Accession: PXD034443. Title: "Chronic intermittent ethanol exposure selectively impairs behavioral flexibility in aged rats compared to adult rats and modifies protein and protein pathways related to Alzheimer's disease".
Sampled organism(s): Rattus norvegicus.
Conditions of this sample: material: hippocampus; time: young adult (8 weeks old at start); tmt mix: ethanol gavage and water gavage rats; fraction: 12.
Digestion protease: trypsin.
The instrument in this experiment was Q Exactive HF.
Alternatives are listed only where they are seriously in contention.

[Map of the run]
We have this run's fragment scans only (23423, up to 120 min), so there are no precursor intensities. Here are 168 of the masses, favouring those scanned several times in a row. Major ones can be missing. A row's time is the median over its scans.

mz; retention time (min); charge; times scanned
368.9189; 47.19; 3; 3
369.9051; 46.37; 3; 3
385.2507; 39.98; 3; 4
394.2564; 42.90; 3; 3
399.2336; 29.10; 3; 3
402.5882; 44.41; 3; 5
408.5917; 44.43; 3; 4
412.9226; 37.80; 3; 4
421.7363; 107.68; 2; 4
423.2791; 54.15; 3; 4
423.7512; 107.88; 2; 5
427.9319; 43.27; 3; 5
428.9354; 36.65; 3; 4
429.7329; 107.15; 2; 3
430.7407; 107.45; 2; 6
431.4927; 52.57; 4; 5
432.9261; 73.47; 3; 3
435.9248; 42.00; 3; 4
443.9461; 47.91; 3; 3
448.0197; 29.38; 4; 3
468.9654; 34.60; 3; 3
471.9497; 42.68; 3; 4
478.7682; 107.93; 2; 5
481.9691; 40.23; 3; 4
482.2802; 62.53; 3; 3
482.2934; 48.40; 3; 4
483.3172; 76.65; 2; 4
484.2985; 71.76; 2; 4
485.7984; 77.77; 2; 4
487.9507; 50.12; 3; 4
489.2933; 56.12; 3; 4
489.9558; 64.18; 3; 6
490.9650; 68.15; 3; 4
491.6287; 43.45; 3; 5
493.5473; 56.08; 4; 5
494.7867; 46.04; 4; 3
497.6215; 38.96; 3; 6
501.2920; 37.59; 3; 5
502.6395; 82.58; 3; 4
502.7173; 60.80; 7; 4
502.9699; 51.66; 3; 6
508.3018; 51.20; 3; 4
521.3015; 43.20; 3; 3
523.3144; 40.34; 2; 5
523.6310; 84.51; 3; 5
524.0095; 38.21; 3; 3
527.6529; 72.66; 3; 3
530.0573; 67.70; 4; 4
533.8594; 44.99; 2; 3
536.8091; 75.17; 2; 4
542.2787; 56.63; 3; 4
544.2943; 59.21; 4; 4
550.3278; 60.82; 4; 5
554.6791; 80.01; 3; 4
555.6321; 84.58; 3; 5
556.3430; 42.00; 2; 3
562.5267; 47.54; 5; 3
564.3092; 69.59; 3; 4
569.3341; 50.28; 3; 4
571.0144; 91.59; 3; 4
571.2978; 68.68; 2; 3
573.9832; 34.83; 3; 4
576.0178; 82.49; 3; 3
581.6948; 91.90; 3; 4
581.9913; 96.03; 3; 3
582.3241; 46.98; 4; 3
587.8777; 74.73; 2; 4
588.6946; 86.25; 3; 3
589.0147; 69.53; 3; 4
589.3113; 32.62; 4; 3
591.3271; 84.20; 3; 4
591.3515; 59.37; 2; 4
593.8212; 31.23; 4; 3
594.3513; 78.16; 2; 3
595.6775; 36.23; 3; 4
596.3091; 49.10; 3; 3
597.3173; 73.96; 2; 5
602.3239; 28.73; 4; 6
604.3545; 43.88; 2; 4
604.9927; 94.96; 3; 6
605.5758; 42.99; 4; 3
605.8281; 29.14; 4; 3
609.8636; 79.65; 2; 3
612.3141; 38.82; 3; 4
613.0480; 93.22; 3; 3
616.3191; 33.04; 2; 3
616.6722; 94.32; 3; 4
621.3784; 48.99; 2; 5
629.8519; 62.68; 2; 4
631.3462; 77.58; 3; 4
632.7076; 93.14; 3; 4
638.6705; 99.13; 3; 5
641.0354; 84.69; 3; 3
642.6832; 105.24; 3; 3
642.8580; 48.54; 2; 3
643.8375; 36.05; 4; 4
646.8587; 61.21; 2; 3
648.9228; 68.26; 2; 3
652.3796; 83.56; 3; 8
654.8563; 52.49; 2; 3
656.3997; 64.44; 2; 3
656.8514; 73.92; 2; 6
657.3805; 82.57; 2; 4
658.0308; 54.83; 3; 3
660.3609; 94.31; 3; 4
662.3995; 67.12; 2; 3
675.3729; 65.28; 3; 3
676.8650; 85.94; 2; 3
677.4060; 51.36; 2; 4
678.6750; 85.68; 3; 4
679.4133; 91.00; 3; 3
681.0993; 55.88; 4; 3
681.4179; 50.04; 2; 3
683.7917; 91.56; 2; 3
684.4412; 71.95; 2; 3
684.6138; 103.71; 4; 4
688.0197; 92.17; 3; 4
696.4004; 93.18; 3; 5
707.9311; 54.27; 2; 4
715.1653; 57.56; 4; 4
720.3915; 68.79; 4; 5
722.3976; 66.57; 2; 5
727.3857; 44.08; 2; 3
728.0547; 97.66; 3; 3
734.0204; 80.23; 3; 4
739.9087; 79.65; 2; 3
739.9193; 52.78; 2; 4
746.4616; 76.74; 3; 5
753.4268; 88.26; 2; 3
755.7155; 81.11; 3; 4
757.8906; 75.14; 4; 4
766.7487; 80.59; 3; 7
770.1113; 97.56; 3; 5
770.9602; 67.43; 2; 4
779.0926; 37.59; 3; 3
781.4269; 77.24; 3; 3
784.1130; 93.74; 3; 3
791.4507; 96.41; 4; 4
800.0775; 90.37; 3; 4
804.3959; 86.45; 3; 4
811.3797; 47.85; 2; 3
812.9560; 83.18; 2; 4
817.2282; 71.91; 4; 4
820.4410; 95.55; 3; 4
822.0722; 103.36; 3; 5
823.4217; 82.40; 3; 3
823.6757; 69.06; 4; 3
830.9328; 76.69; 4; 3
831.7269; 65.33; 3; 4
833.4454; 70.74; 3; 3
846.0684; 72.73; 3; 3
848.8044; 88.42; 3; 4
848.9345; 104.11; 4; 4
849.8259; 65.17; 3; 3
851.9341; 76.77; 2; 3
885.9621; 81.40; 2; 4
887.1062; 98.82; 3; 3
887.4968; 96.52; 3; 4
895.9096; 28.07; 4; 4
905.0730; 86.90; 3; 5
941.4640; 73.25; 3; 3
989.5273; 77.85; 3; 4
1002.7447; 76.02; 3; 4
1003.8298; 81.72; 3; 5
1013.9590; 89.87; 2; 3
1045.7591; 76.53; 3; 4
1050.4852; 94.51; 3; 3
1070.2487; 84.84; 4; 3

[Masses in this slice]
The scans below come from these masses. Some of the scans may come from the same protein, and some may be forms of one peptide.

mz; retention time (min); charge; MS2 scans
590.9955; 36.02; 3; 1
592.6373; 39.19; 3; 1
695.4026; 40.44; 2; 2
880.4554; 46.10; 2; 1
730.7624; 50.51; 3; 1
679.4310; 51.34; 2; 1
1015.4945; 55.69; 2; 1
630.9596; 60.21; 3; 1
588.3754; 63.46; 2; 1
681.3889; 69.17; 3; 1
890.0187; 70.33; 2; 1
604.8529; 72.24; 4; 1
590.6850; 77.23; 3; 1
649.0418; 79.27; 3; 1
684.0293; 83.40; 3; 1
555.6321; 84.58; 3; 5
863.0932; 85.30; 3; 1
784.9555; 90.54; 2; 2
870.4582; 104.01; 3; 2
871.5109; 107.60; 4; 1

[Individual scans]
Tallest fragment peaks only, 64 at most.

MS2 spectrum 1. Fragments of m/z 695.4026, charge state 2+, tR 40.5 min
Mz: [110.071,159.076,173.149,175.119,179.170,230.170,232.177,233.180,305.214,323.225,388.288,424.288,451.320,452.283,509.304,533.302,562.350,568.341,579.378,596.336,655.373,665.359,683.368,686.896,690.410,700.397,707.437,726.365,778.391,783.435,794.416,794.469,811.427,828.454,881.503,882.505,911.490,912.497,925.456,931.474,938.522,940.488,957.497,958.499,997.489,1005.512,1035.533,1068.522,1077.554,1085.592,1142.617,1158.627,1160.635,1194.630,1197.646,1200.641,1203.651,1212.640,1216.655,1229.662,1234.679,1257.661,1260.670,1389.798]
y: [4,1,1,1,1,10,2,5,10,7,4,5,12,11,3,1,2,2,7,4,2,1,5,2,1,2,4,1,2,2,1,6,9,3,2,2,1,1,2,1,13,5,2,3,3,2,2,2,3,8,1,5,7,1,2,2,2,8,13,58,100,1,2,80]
Explained peaks: 451.32 y1 +K(tmtpro), 579.38 y2 +Q, 707.44 y3 +Q, 794.47 y4 +S, 881.50 y5 +S, 938.52 y6 +G, 452.28 b1 +(tmtpro)-F, 509.30 b2 +G, 596.34 b3 +S, 683.37 b4 +S, 811.43 b5 +Q, 562.35 y2-NH3, 690.41 y3-NH3, 665.36 b4-H2O, 424.29 a1, 568.34 a3, 655.37 a4, 783.44 a5, 1389.80 p, 305.21 intact tag, 882.51 y5 M+1
Assignment: (tmtpro)-FGSSQQK(tmtpro), confident

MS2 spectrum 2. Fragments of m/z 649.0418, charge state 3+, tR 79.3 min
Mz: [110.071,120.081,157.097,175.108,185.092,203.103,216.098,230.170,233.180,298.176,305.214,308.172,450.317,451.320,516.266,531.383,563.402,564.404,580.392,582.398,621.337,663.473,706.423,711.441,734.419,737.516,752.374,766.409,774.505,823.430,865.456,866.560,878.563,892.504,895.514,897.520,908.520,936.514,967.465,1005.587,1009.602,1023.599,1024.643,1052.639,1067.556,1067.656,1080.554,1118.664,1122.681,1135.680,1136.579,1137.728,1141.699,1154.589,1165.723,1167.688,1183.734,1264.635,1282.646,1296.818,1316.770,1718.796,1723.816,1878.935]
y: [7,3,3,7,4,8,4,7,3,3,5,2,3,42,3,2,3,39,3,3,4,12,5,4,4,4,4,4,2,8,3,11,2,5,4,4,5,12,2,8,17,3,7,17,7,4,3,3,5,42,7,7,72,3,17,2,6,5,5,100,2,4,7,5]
Explained peaks: 451.32 y1 +K(tmtpro), 564.40 y2 +I, 663.47 y3 +V, 878.56 y5 +SQ, 1009.60 y6 +M, 1122.68 y7 +L, 1316.77 y9 +HG, 203.10 b2 +TT, 516.27 b5 +IEA, 766.41 b7 +IH, 823.43 b8 +G, 936.51 b9 +L, 1067.56 b10 +M, 1154.59 b11 +S, 1282.65 b12 +Q, 774.51 y4-NH3, 706.42 y10-H2O++, 185.09 b2-H2O, 298.18 b3-H2O, 1136.58 b11-H2O, 1264.64 b12-H2O, 175.11 a2, 908.52 a9, 308.17 internal IHG, 110.07 H immonium, 305.21 intact tag
Assignment: TTIEAIHGLMSQVIK(tmtpro), confident

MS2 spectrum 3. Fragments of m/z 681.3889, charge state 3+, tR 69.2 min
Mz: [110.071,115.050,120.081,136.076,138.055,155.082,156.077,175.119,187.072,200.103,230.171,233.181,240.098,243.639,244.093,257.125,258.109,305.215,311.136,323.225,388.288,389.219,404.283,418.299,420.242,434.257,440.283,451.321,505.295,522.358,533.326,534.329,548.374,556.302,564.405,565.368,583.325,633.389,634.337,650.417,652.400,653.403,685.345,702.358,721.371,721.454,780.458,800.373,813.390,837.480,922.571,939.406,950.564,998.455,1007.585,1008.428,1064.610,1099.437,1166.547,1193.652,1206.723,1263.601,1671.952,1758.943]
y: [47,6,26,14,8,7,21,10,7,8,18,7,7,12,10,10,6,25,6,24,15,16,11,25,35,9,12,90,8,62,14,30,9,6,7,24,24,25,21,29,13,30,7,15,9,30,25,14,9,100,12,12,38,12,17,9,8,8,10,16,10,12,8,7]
Explained peaks: 451.32 y1 +K(tmtpro), 522.36 y2 +A, 650.42 y3 +Q, 721.45 y4 +A, 418.30 b1 +(tmtpro)-L, 565.37 b2 +F, 652.40 b3 +S, 780.46 b4 +Q, 837.48 b5 +G, 950.56 b6 +I, 1007.59 b7 +G, 1064.61 b8 +G, 1193.65 b9 +E, 633.39 y3-NH3, 922.57 a6, 115.05 internal GG, 187.07 internal GE, 200.10 internal QA, 240.10 internal EQ-H2O, 244.09 internal GGE, 258.11 internal EQ, 120.08 F immonium, 305.22 intact tag
Assignment: (tmtpro)-LFSQGIGGEQAQAK(tmtpro), confident

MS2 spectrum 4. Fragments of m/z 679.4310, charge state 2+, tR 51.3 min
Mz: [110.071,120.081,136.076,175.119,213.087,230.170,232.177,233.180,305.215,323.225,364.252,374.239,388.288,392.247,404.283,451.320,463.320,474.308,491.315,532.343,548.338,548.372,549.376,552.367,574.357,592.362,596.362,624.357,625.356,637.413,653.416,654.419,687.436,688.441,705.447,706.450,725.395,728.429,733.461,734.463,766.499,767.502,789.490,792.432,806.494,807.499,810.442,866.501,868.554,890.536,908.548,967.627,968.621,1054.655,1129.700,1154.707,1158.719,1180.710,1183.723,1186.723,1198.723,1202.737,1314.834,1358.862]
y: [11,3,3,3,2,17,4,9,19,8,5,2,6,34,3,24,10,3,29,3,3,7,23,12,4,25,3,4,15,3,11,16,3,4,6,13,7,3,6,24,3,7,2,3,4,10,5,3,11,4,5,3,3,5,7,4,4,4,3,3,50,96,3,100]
Explained peaks: 451.32 y1 +K(tmtpro), 552.37 y2 +T, 653.42 y3 +T, 766.50 y4 +I, 392.25 b1 +(tmtpro)-S, 491.32 b2 +V, 592.36 b3 +T, 705.45 b4 +I, 806.49 b5 +T, 574.36 b3-H2O, 687.44 b4-H2O, 364.25 a1, 463.32 a2, 305.22 intact tag
Assignment: (tmtpro)-SVTITTK(tmtpro), confident

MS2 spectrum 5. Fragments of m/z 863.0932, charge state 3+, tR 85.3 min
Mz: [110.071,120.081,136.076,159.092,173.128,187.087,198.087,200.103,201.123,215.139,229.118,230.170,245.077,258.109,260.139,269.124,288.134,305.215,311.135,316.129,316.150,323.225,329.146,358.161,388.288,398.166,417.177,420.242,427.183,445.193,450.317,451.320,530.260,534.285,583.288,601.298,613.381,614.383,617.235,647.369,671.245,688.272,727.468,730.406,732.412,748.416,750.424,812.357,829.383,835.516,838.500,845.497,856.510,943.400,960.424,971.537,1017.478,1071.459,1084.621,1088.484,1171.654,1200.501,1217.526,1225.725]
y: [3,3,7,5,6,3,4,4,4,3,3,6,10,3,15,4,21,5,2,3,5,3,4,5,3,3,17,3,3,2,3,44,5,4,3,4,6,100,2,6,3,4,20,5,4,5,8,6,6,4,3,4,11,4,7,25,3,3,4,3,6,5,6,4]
Explained peaks: 451.32 y1 +K(tmtpro), 614.38 y2 +Y, 727.47 y3 +I, 856.51 y4 +E, 971.54 y5 +D, 1084.62 y6 +I, 1171.65 y7 +S, 288.13 b2 +TW, 417.18 b3 +E, 530.26 b4 +L, 601.30 b5 +A, 829.38 b7 +NN, 960.42 b8 +M, 1088.48 b9 +Q, 1217.53 b10 +E, 838.50 y4-H2O, 420.24 y4-NH3++, 583.29 b5-H2O, 812.36 b7-NH3, 943.40 b8-NH3, 1071.46 b9-NH3, 1200.50 b10-NH3, 260.14 a2, 173.13 internal SI-CO, 200.10 internal AQ, 201.12 internal SI, 229.12 internal ID, 245.08 internal DE, 258.11 internal QE, 311.14 internal QEA-H2O, 316.13 internal WE, 316.15 internal SID, 329.15 internal QEA, 358.16 internal IDE, 445.19 internal SIDE, 136.08 Y immonium, 159.09 W immonium, 305.22 intact tag
Assignment: TWELANNMQEAQSIDEIYK(tmtpro), confident

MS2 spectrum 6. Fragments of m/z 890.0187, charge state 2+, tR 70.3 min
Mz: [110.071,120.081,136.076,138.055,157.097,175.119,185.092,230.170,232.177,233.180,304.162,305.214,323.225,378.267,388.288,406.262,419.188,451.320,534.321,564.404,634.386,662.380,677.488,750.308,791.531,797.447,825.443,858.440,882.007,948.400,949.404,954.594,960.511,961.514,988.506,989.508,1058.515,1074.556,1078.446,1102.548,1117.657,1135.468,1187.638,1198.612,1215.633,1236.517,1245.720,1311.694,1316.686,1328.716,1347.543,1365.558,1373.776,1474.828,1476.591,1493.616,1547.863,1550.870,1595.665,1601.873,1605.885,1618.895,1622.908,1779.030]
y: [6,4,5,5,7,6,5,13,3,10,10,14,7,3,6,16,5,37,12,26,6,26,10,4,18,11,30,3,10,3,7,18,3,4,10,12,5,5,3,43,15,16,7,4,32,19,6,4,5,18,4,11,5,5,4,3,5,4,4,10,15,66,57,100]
Explained peaks: 451.32 y1 +K(tmtpro), 564.40 y2 +L, 677.49 y3 +I, 791.53 y4 +N, 954.59 y5 +Y, 1117.66 y6 +Y, 1245.72 y7 +Q, 1373.78 y8 +Q, 406.26 b1 +(tmtpro)-T, 534.32 b2 +Q, 662.38 b3 +Q, 825.44 b4 +Y, 988.51 b5 +Y, 1102.55 b6 +N, 1215.63 b7 +I, 1328.72 b8 +L, 1198.61 b7-NH3, 1311.69 b8-NH3, 378.27 a1, 634.39 a3, 797.45 a4, 960.51 a5, 1074.56 a6, 1187.64 a7, 1779.03 p, 136.08 Y immonium, 305.21 intact tag, 961.51 a5 M+1, 989.51 b5 M+1
Assignment: (tmtpro)-TQQYYNILK(tmtpro), confident

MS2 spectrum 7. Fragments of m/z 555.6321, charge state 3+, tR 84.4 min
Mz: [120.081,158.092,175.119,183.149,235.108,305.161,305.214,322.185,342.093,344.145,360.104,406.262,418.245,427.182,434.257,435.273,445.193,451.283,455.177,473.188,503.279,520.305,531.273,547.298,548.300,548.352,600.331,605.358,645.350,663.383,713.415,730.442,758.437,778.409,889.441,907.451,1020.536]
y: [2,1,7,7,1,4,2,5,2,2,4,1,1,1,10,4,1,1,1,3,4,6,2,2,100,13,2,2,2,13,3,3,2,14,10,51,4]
Explained peaks: 175.12 y1 +R, 322.19 y2 +F, 435.27 y3 +I, 548.35 y4 +L, 663.38 y5 +D, 778.41 y6 +D, 907.45 y7 +E, 1020.54 y8 +I, 434.26 b1 +(tmtpro)-E, 548.30 b2 +N, 645.35 b3 +P, 758.44 b4 +I, 158.09 y1-NH3, 305.16 y2-NH3, 418.25 y3-NH3, 889.44 y7-H2O, 531.27 b2-NH3, 406.26 a1, 520.31 a2, 730.44 a4, 342.09 internal EDD-H2O, 344.15 internal DDL, 360.10 internal EDD, 473.19 internal IEDD, 120.08 F immonium, 305.21 intact tag
Assignment: (tmtpro)-ENPIEDDLIFR, confident

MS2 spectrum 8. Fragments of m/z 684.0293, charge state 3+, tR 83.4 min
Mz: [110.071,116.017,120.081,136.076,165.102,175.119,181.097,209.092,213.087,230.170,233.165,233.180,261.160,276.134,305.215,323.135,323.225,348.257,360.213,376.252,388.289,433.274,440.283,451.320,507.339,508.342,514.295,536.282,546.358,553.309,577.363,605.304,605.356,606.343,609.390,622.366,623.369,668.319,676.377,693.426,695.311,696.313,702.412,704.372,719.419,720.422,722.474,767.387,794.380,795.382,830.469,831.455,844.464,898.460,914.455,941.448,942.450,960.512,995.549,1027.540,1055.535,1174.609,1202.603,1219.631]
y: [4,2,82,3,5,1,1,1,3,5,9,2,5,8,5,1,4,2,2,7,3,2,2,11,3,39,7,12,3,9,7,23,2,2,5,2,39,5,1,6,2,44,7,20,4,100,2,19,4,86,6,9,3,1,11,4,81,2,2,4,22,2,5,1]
Explained peaks: 451.32 y1 +K(tmtpro), 508.34 y2 +G, 623.37 y3 +N(deam), 720.42 y4 +P, 995.55 y6 +FQ, 376.25 b1 +(tmtpro)-A, 536.28 b2 +C(cam), 696.31 b3 +C(cam), 795.38 b4 +V, 942.45 b5 +F, 1055.54 b6 +I, 1202.60 b7 +F, 605.36 y3-H2O, 606.34 y3-NH3, 702.41 y4-H2O, 831.46 y5-NH3, 348.26 a1, 668.32 a3, 767.39 a4, 914.46 a5, 1027.54 a6, 1174.61 a7, 213.09 internal PN(deam), 233.17 internal FI-CO, 261.16 internal FI, 276.13 internal FQ, 120.08 F immonium, 305.22 intact tag
Assignment: (tmtpro)-AC(cam)C(cam)VFIFQPN(deam)GK(tmtpro), confident

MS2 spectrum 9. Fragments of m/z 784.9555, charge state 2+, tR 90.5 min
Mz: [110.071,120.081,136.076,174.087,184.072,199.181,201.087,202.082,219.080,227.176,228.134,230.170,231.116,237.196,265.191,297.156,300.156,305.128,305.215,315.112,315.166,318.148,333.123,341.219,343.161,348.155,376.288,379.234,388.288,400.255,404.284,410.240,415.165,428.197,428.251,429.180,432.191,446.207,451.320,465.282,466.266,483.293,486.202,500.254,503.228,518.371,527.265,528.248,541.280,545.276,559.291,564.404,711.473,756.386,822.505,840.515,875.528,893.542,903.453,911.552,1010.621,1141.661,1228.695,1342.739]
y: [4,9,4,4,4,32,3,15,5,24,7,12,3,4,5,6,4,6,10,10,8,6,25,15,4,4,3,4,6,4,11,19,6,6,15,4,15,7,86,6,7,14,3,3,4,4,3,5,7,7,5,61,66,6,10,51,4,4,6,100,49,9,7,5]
Explained peaks: 451.32 y1 +K(tmtpro), 564.40 y2 +L, 711.47 y3 +F, 840.52 y4 +E, 911.55 y5 +A, 1010.62 y6 +V, 1141.66 y7 +M, 1228.70 y8 +S, 1342.74 y9 +N, 227.18 b2 +LI, 341.22 b3 +N, 428.25 b4 +S, 559.29 b5 +M, 822.51 y4-H2O, 893.54 y5-H2O, 410.24 b4-H2O, 541.28 b5-H2O, 199.18 a2, 400.26 a4, 174.09 internal NS-CO, 184.07 internal NS-H2O, 201.09 internal AE, 202.08 internal NS, 219.08 internal SM, 228.13 internal IN, 231.12 internal MV, 297.16 internal INS-H2O, 300.16 internal VAE, 315.11 internal NSM-H2O, 315.17 internal INS, 318.15 internal SMV, 333.12 internal NSM, 348.16 internal AEF, 432.19 internal NSMV, 446.21 internal INSM, 120.08 F immonium, 305.22 intact tag
Assignment: LINSMVAEFLK(tmtpro), confident

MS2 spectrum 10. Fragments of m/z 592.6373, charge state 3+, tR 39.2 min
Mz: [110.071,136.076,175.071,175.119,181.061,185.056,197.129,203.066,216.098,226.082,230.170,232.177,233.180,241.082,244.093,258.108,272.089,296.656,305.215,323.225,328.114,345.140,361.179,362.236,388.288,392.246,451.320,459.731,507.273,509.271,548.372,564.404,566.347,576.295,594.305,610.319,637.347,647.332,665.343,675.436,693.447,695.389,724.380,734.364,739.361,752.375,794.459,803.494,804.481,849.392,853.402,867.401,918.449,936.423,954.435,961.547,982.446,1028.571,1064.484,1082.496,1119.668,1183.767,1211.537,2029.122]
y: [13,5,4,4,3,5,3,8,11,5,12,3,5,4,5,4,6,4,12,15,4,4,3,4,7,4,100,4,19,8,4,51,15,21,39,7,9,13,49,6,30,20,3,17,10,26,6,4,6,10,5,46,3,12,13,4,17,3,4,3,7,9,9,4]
Explained peaks: 451.32 y1 +K(tmtpro), 566.35 y2 +D, 695.39 y3 +E, 794.46 y4 +V, 362.24 b1 +(tmtpro)-G, 509.27 b2 +M(ox), 610.32 b3 +T, 739.36 b4 +E, 853.40 b5 +N, 982.45 b6 +E, 918.45 b6-CH4SO, 1064.48 b7-NH3, 345.14 internal TEN, 305.22 intact tag
Assignment: (tmtpro)-GM(ox)TENEVEDK(tmtpro), confident

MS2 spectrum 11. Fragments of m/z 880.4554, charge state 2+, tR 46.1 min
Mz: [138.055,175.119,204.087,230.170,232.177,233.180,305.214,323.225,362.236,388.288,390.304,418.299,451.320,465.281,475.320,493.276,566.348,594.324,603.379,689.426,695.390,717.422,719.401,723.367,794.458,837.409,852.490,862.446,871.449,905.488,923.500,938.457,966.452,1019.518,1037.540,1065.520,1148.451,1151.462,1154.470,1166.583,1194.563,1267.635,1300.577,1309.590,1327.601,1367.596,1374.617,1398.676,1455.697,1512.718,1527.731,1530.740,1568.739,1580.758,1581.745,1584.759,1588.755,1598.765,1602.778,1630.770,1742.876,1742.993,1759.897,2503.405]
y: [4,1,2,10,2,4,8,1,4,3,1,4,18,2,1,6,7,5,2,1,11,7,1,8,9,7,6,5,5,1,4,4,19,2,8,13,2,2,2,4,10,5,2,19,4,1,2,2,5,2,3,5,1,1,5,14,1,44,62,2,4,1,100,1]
Against scan 10, this peptide measures about 15.99 Da lighter. Recurring here: that scan's b1, y1, y2, y3 and y4. Moved by the same mass: that scan's b2 to 493.28, b3 to 594.32, b4 to 723.37, b5 to 837.41, b6 to 966.45.
Explained peaks: 451.32 y1 +K(tmtpro), 566.35 y2 +D, 695.39 y3 +E, 794.46 y4 +V, 923.50 y5 +E, 1037.54 y6 +N, 1166.58 y7 +E, 1267.64 y8 +T, 1398.68 y9 +M, 362.24 b1 +(tmtpro)-G, 493.28 b2 +M, 594.32 b3 +T, 723.37 b4 +E, 837.41 b5 +N, 966.45 b6 +E, 1065.52 b7 +V, 1194.56 b8 +E, 1309.59 b9 +D, 905.49 y5-H2O, 465.28 a2, 938.46 a6, 871.45 p-H2O++, 1759.90 p, 305.21 intact tag
Assignment: (tmtpro)-GMTENEVEDK(tmtpro), confident

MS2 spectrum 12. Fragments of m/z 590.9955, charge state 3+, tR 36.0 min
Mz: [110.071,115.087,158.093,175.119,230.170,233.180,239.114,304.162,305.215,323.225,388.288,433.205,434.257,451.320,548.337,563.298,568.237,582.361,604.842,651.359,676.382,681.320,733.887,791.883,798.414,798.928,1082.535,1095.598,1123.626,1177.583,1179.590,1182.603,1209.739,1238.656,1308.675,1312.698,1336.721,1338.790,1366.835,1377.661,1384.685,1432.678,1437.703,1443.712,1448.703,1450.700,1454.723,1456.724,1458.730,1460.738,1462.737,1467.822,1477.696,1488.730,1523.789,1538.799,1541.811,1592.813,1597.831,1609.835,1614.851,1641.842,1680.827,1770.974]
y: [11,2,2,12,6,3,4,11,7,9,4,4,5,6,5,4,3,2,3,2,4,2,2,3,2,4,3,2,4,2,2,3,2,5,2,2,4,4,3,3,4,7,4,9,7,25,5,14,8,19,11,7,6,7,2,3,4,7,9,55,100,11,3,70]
Explained peaks: 175.12 y1 +R, 304.16 y2 +E, 433.21 y3 +E, 1095.60 y6 +TK(tmtpro)E, 604.84 y7++ +L, 434.26 b1 +(tmtpro)-E, 563.30 b2 +E, 676.38 b3 +L, 1209.74 b5 +TK(tmtpro), 1338.79 b6 +E, 1467.82 b7 +E, 798.93 b8++ +E, 158.09 y1-NH3, 1770.97 p, 305.22 intact tag
Assignment: (tmtpro)-EELTK(tmtpro)EEER, fairly confident

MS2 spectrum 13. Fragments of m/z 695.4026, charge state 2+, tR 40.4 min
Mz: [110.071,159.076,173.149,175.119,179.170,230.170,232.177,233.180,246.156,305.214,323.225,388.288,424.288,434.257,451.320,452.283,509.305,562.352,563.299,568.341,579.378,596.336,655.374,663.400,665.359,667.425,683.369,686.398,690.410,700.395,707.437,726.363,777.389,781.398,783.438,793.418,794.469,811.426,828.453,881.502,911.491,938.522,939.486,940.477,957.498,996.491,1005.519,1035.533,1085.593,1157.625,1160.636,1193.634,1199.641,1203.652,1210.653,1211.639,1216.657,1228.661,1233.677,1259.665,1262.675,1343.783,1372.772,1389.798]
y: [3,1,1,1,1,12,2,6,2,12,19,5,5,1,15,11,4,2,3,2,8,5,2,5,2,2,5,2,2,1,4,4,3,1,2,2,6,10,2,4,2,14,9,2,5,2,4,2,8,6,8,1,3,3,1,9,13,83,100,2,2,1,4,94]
The same precursor as scan 1 and at about the same time. Recurring here: scan 1's b4, b5, y1, y2, y3, y4, y5 and y6.
Explained peaks: 451.32 y1 +K(tmtpro), 579.38 y2 +Q, 707.44 y3 +Q, 794.47 y4 +S, 881.50 y5 +S, 938.52 y6 +G, 452.28 b1 +(tmtpro)-F, 509.31 b2 +G, 596.34 b3 +S, 683.37 b4 +S, 811.43 b5 +Q, 939.49 b6 +Q, 562.35 y2-NH3, 690.41 y3-NH3, 665.36 b4-H2O, 793.42 b5-H2O, 424.29 a1, 568.34 a3, 655.37 a4, 783.44 a5, 911.49 a6, 686.40 p-H2O++, 1389.80 p, 305.21 intact tag
Assignment: (tmtpro)-FGSSQQK(tmtpro), confident

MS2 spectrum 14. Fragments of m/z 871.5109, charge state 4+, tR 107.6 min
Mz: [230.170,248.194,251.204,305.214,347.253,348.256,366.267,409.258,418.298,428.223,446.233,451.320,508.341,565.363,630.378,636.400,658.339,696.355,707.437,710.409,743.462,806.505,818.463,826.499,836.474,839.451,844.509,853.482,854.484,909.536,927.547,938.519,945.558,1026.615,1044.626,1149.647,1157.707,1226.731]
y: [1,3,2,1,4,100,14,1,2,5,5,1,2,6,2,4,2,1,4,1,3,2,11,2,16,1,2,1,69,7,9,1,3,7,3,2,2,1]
Explained peaks: 451.32 y1 +K(tmtpro), 508.34 y2 +G, 565.36 y3 +G, 636.40 y4 +A, 707.44 y5 +A, 806.51 y6 +V, 1149.65 y9 +DEV, 418.30 b1 +(tmtpro)-L, 630.38 b3 +PD, 743.46 b4 +L, 844.51 b5 +T, 945.56 b6 +T, 1044.63 b7 +V, 1157.71 b8 +I, 826.50 b5-H2O, 927.55 b6-H2O, 1026.62 b7-H2O, 1226.73 b9-H2O, 305.21 intact tag
Assignment: (tmtpro)-LPDLTTVISVDAPLPGTLLLDEVVAAGGK(tmtpro), confident

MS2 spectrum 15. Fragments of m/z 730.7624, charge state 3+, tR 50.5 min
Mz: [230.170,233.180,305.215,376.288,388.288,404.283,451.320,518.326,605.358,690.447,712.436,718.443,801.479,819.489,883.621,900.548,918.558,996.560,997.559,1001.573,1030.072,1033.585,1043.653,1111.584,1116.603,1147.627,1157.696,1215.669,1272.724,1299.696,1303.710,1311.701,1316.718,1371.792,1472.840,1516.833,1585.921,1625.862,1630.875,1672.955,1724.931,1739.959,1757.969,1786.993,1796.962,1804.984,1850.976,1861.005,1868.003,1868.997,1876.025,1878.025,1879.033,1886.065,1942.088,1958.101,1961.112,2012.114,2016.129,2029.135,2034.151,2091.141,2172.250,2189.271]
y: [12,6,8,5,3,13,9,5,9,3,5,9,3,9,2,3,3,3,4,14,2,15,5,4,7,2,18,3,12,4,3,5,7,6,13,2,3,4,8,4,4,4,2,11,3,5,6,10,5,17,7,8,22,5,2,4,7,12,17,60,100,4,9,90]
Explained peaks: 451.32 y1 +K(tmtpro), 883.62 y2 +K(tmtpro), 1043.65 y3 +C(cam), 1157.70 y4 +N, 1272.72 y5 +D, 1371.79 y6 +V, 1472.84 y7 +T, 1585.92 y8 +I, 1672.96 y9 +S, 1786.99 y10 +N, 404.28 b1 +(tmtpro)-V, 518.33 b2 +N, 605.36 b3 +S, 718.44 b4 +I, 819.49 b5 +T, 918.56 b6 +V, 1033.59 b7 +D, 1147.63 b8 +N, 1739.96 b10 +C(cam)K(tmtpro), 801.48 b5-H2O, 900.55 b6-H2O, 376.29 a1, 690.45 a4, 305.22 intact tag
Assignment: (tmtpro)-VNSITVDNC(cam)K(tmtpro)K(tmtpro), confident

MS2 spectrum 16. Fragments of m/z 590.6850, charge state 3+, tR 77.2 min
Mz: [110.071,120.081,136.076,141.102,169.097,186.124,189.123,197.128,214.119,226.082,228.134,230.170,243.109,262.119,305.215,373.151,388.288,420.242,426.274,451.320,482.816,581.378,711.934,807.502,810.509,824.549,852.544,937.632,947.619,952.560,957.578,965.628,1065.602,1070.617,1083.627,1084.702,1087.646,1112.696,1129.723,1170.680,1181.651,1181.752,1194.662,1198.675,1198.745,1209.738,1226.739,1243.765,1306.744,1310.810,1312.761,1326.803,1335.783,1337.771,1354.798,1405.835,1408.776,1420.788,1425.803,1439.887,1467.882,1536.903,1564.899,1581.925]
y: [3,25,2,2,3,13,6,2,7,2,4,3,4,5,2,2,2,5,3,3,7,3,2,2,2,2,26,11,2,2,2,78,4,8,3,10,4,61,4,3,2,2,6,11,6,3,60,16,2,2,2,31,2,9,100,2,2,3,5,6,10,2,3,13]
Explained peaks: 189.12 y2 +VA, 420.24 b1 +(tmtpro)-D, 852.54 b2 +K(tmtpro), 965.63 b3 +L, 1112.70 b4 +F, 1226.74 b5 +N, 1354.80 b6 +Q, 1467.88 b7 +I, 1581.93 b8 +N, 947.62 b3-H2O, 1337.77 b6-NH3, 1564.90 b8-NH3, 824.55 a2, 937.63 a3, 1084.70 a4, 1198.75 a5, 1326.80 a6, 1439.89 a7, 186.12 internal NV-CO, 214.12 internal NV, 228.13 internal IN, 243.11 internal NQ, 262.12 internal FN, 807.50 internal K(tmtpro)LFN, 120.08 F immonium, 305.22 intact tag
Assignment: (tmtpro)-DK(tmtpro)LFNQINVA, confident

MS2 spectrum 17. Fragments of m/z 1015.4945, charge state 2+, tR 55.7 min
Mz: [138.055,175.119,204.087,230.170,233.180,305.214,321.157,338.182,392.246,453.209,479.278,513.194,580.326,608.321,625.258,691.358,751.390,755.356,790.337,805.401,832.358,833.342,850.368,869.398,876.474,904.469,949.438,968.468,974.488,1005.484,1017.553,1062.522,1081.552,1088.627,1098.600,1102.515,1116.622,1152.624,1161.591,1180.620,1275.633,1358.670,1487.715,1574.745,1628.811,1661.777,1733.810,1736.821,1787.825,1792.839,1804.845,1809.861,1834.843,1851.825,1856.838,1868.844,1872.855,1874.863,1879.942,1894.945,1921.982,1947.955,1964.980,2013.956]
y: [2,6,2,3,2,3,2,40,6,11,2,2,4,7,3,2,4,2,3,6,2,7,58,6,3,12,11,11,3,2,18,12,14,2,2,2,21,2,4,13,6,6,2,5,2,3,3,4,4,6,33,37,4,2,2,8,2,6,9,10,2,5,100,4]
Explained peaks: 175.12 y1 +R, 338.18 y2 +Y, 453.21 y3 +D, 625.26 y5 +GD, 850.37 y7 +PQ, 949.44 y8 +V, 1062.52 y9 +L, 1161.59 y10 +V, 1275.63 y11 +N, 392.25 b1 +(tmtpro)-S, 479.28 b2 +S, 608.32 b3 +E, 755.36 b4 +M(ox), 869.40 b5 +N, 968.47 b6 +V, 1081.55 b7 +L, 1180.62 b8 +V, 321.16 y2-NH3, 832.36 y7-H2O, 833.34 y7-NH3, 1358.67 y12-CH4SO, 1487.72 y13-CH4SO, 1574.75 y14-CH4SO, 691.36 b4-CH4SO, 805.40 b5-CH4SO, 904.47 b6-CH4SO, 1017.55 b7-CH4SO, 1116.62 b8-CH4SO, 1628.81 b13-CH4SO, 580.33 a3, 1152.62 a8, 513.19 internal PQGDD, 305.21 intact tag
Assignment: (tmtpro)-SSEM(ox)NVLVPQGDDYR, confident

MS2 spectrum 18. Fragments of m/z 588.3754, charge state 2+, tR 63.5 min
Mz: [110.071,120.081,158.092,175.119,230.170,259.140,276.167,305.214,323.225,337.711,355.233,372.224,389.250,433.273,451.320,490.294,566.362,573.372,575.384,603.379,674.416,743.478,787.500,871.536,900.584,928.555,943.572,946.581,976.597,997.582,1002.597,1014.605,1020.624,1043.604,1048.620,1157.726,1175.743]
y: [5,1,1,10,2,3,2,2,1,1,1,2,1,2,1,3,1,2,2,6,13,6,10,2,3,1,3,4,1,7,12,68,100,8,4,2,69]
Explained peaks: 175.12 y1 +R, 276.17 y2 +T, 389.25 y3 +L, 573.37 y5 +AL, 743.48 y7 +GI, 433.27 b1 +(tmtpro)-Q, 490.29 b2 +G, 603.38 b3 +I, 674.42 b4 +A, 787.50 b5 +L, 900.58 b6 +L, 158.09 y1-NH3, 259.14 y2-NH3, 372.22 y3-NH3, 575.38 a3, 1175.74 p, 305.21 intact tag
Assignment: (tmtpro)-QGIALLTR, confident

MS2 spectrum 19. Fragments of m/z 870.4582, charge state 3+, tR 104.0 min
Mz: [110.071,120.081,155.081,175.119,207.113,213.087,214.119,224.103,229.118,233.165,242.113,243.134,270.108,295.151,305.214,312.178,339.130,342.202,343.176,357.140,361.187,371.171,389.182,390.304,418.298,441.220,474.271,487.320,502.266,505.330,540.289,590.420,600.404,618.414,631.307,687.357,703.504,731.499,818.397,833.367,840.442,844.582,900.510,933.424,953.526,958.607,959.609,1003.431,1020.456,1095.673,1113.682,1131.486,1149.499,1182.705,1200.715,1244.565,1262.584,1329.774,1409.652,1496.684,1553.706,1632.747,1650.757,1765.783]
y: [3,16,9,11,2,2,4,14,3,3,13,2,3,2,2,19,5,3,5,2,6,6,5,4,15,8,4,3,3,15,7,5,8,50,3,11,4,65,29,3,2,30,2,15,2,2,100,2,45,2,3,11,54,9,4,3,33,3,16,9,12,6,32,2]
Explained peaks: 175.12 y1 +R, 312.18 y2 +H, 441.22 y3 +E, 540.29 y4 +V, 687.36 y5 +F, 818.40 y6 +M, 933.42 y7 +D, 1020.46 y8 +S, 1149.50 y9 +E, 1262.58 y10 +L, 1409.65 y11 +F, 1496.68 y12 +S, 1553.71 y13 +G, 1650.76 y14 +P, 1765.78 y15 +D, 418.30 b1 +(tmtpro)-I, 505.33 b2 +S, 618.41 b3 +L, 731.50 b4 +L, 844.58 b5 +L, 959.61 b6 +D, 1113.68 b8 +PG, 1200.72 b9 +S, 295.15 y2-NH3, 1003.43 y8-NH3, 1131.49 y9-H2O, 1244.57 y10-H2O, 1632.75 y14-H2O, 487.32 b2-H2O, 600.40 b3-H2O, 1095.67 b8-H2O, 1182.71 b9-H2O, 1329.77 b10-H2O, 390.30 a1, 590.42 a3, 703.50 a4, 155.08 internal PG, 213.09 internal DP, 224.10 internal PGS-H2O, 229.12 internal LD, 242.11 internal PGS, 243.13 internal LE, 270.11 internal DPG, 342.20 internal LLD, 357.14 internal DPGS, 389.18 internal PGSF, 502.27 internal PGSFL, 631.31 internal PGSFLE, 110.07 H immonium, 120.08 F immonium, 305.21 intact tag
Assignment: (tmtpro)-ISLLLDPGSFLESDMFVEHR, confident

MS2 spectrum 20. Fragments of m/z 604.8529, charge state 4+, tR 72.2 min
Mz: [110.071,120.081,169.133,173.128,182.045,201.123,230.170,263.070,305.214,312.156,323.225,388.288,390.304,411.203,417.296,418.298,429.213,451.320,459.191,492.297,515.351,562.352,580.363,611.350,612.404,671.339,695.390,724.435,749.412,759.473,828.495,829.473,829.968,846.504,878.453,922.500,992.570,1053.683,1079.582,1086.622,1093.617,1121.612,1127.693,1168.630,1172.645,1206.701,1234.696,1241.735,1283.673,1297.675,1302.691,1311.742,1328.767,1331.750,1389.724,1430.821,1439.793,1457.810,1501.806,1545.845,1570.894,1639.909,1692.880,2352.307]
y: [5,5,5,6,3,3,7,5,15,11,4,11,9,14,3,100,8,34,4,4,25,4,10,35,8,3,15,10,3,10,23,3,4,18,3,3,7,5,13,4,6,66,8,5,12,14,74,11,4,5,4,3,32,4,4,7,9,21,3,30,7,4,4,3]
Explained peaks: 451.32 y1 +K(tmtpro), 580.36 y2 +E, 695.39 y3 +D, 1127.69 y4 +K(tmtpro), 1241.74 y5 +N, 1328.77 y6 +S, 1457.81 y7 +E, 1570.89 y8 +L, 829.47 y9++ +S, 418.30 b1 +(tmtpro)-I, 515.35 b2 +P, 612.40 b3 +P, 759.47 b4 +F, 846.50 b5 +S, 562.35 y2-H2O, 1311.74 y6-NH3, 1439.79 y7-H2O, 1639.91 y9-H2O, 828.50 b5-H2O, 390.30 a1, 173.13 internal SL-CO, 201.12 internal SL, 429.21 internal PPFS, 671.34 internal PPFSLE, 749.41 internal SNK(tmtpro)D, 120.08 F immonium, 305.21 intact tag, 829.97 y9++ M+1
Assignment: (tmtpro)-IPPFSLESNK(tmtpro)DEK(tmtpro), confident

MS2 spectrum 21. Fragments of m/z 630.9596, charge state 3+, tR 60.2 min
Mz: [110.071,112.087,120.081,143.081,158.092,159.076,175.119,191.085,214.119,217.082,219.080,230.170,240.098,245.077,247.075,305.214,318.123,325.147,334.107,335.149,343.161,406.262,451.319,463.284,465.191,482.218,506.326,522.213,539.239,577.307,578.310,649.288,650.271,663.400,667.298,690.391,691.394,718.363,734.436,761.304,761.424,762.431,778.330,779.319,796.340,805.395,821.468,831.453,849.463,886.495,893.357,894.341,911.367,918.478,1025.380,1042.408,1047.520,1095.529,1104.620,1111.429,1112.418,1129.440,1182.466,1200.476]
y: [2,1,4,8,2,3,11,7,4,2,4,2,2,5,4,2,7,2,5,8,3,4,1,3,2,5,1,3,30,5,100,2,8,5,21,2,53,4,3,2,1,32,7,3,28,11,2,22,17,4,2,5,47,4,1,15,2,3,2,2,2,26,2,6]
Explained peaks: 175.12 y1 +R, 335.15 y2 +C(cam), 482.22 y3 +F, 539.24 y4 +G, 667.30 y5 +Q, 796.34 y6 +E, 911.37 y7 +D, 1042.41 y8 +M, 1129.44 y9 +S, 1200.48 y10 +A, 406.26 b1 +(tmtpro)-T, 463.28 b2 +G, 578.31 b3 +D, 691.39 b4 +I, 762.43 b5 +A, 849.46 b6 +S, 1095.53 b8 +MD, 158.09 y1-NH3, 318.12 y2-NH3, 465.19 y3-NH3, 522.21 y4-NH3, 650.27 y5-NH3, 778.33 y6-H2O, 779.32 y6-NH3, 893.36 y7-H2O, 894.34 y7-NH3, 1025.38 y8-NH3, 1111.43 y9-H2O, 1112.42 y9-NH3, 1182.47 y10-H2O, 831.45 b6-H2O, 663.40 a4, 734.44 a5, 821.47 a6, 159.08 internal AS, 191.09 internal SM-CO, 217.08 internal DE-CO, 219.08 internal SM, 245.08 internal DE, 247.08 internal MD, 334.11 internal SMD, 112.09 R-NH3 immonium, 120.08 F immonium, 305.21 intact tag
Assignment: (tmtpro)-TGDIASMDEQGFC(cam)R, confident

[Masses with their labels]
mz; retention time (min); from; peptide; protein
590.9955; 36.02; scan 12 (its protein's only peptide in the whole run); (tmtpro)-EELTK(tmtpro)EEER; Rbm26 (rests on one peptide)
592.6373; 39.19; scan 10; (tmtpro)-GM(ox)TENEVEDK(tmtpro); Cul2
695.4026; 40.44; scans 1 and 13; (tmtpro)-FGSSQQK(tmtpro); Acads
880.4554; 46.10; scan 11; (tmtpro)-GMTENEVEDK(tmtpro); Cul2
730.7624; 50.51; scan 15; (tmtpro)-VNSITVDNC(cam)K(tmtpro)K(tmtpro); Cap2
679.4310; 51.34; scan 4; (tmtpro)-SVTITTK(tmtpro); Trim2
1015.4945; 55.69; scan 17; (tmtpro)-SSEM(ox)NVLVPQGDDYR; Cap2
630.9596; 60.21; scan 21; (tmtpro)-TGDIASMDEQGFC(cam)R; Acsf2
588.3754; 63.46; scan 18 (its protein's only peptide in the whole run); (tmtpro)-QGIALLTR; Snx30 (rests on one peptide)
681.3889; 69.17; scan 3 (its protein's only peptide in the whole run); (tmtpro)-LFSQGIGGEQAQAK(tmtpro); Cog4 (rests on one peptide)
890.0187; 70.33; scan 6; (tmtpro)-TQQYYNILK(tmtpro); Acsf2
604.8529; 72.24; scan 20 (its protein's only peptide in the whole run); (tmtpro)-IPPFSLESNK(tmtpro)DEK(tmtpro); Poldip2 (rests on one peptide)
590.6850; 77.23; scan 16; (tmtpro)-DK(tmtpro)LFNQINVA; Cops5
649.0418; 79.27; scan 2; TTIEAIHGLMSQVIK(tmtpro); Cops5
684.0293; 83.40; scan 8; (tmtpro)-AC(cam)C(cam)VFIFQPN(deam)GK(tmtpro); Trim2
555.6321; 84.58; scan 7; (tmtpro)-ENPIEDDLIFR; Trim2
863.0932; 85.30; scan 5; TWELANNMQEAQSIDEIYK(tmtpro); Cops5
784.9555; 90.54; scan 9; LINSMVAEFLK(tmtpro); Cap2
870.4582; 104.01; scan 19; (tmtpro)-ISLLLDPGSFLESDMFVEHR; Pccb
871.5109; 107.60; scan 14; (tmtpro)-LPDLTTVISVDAPLPGTLLLDEVVAAGGK(tmtpro); Acsf2

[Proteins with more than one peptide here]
- Scans 2, 5 and 16: 3 peptides of COP9 signalosome complex subunit 5 (Cops5, F7EUU4). These scans cover residues 67-85 and 365-389 of its 389 residues.
- Scans 4, 7 and 8: 3 peptides of Tripartite motif-containing protein 2 (Trim2, D3ZQG6). These scans cover residues 345-351, 465-475 and 596-607 of its 744 residues.
- Scans 6, 14 and 21: 3 peptides of Medium-chain acyl-CoA ligase ACSF2, mitochondrial (Acsf2, Q499N5). These scans cover residues 183-191, 210-238 and 491-504 of its 615 residues.
- Scans 9, 15 and 17: 3 peptides of Adenylyl cyclase-associated protein 2 (Cap2, P52481). These scans cover residues 53-63, 370-380 and 437-451 of its 477 residues.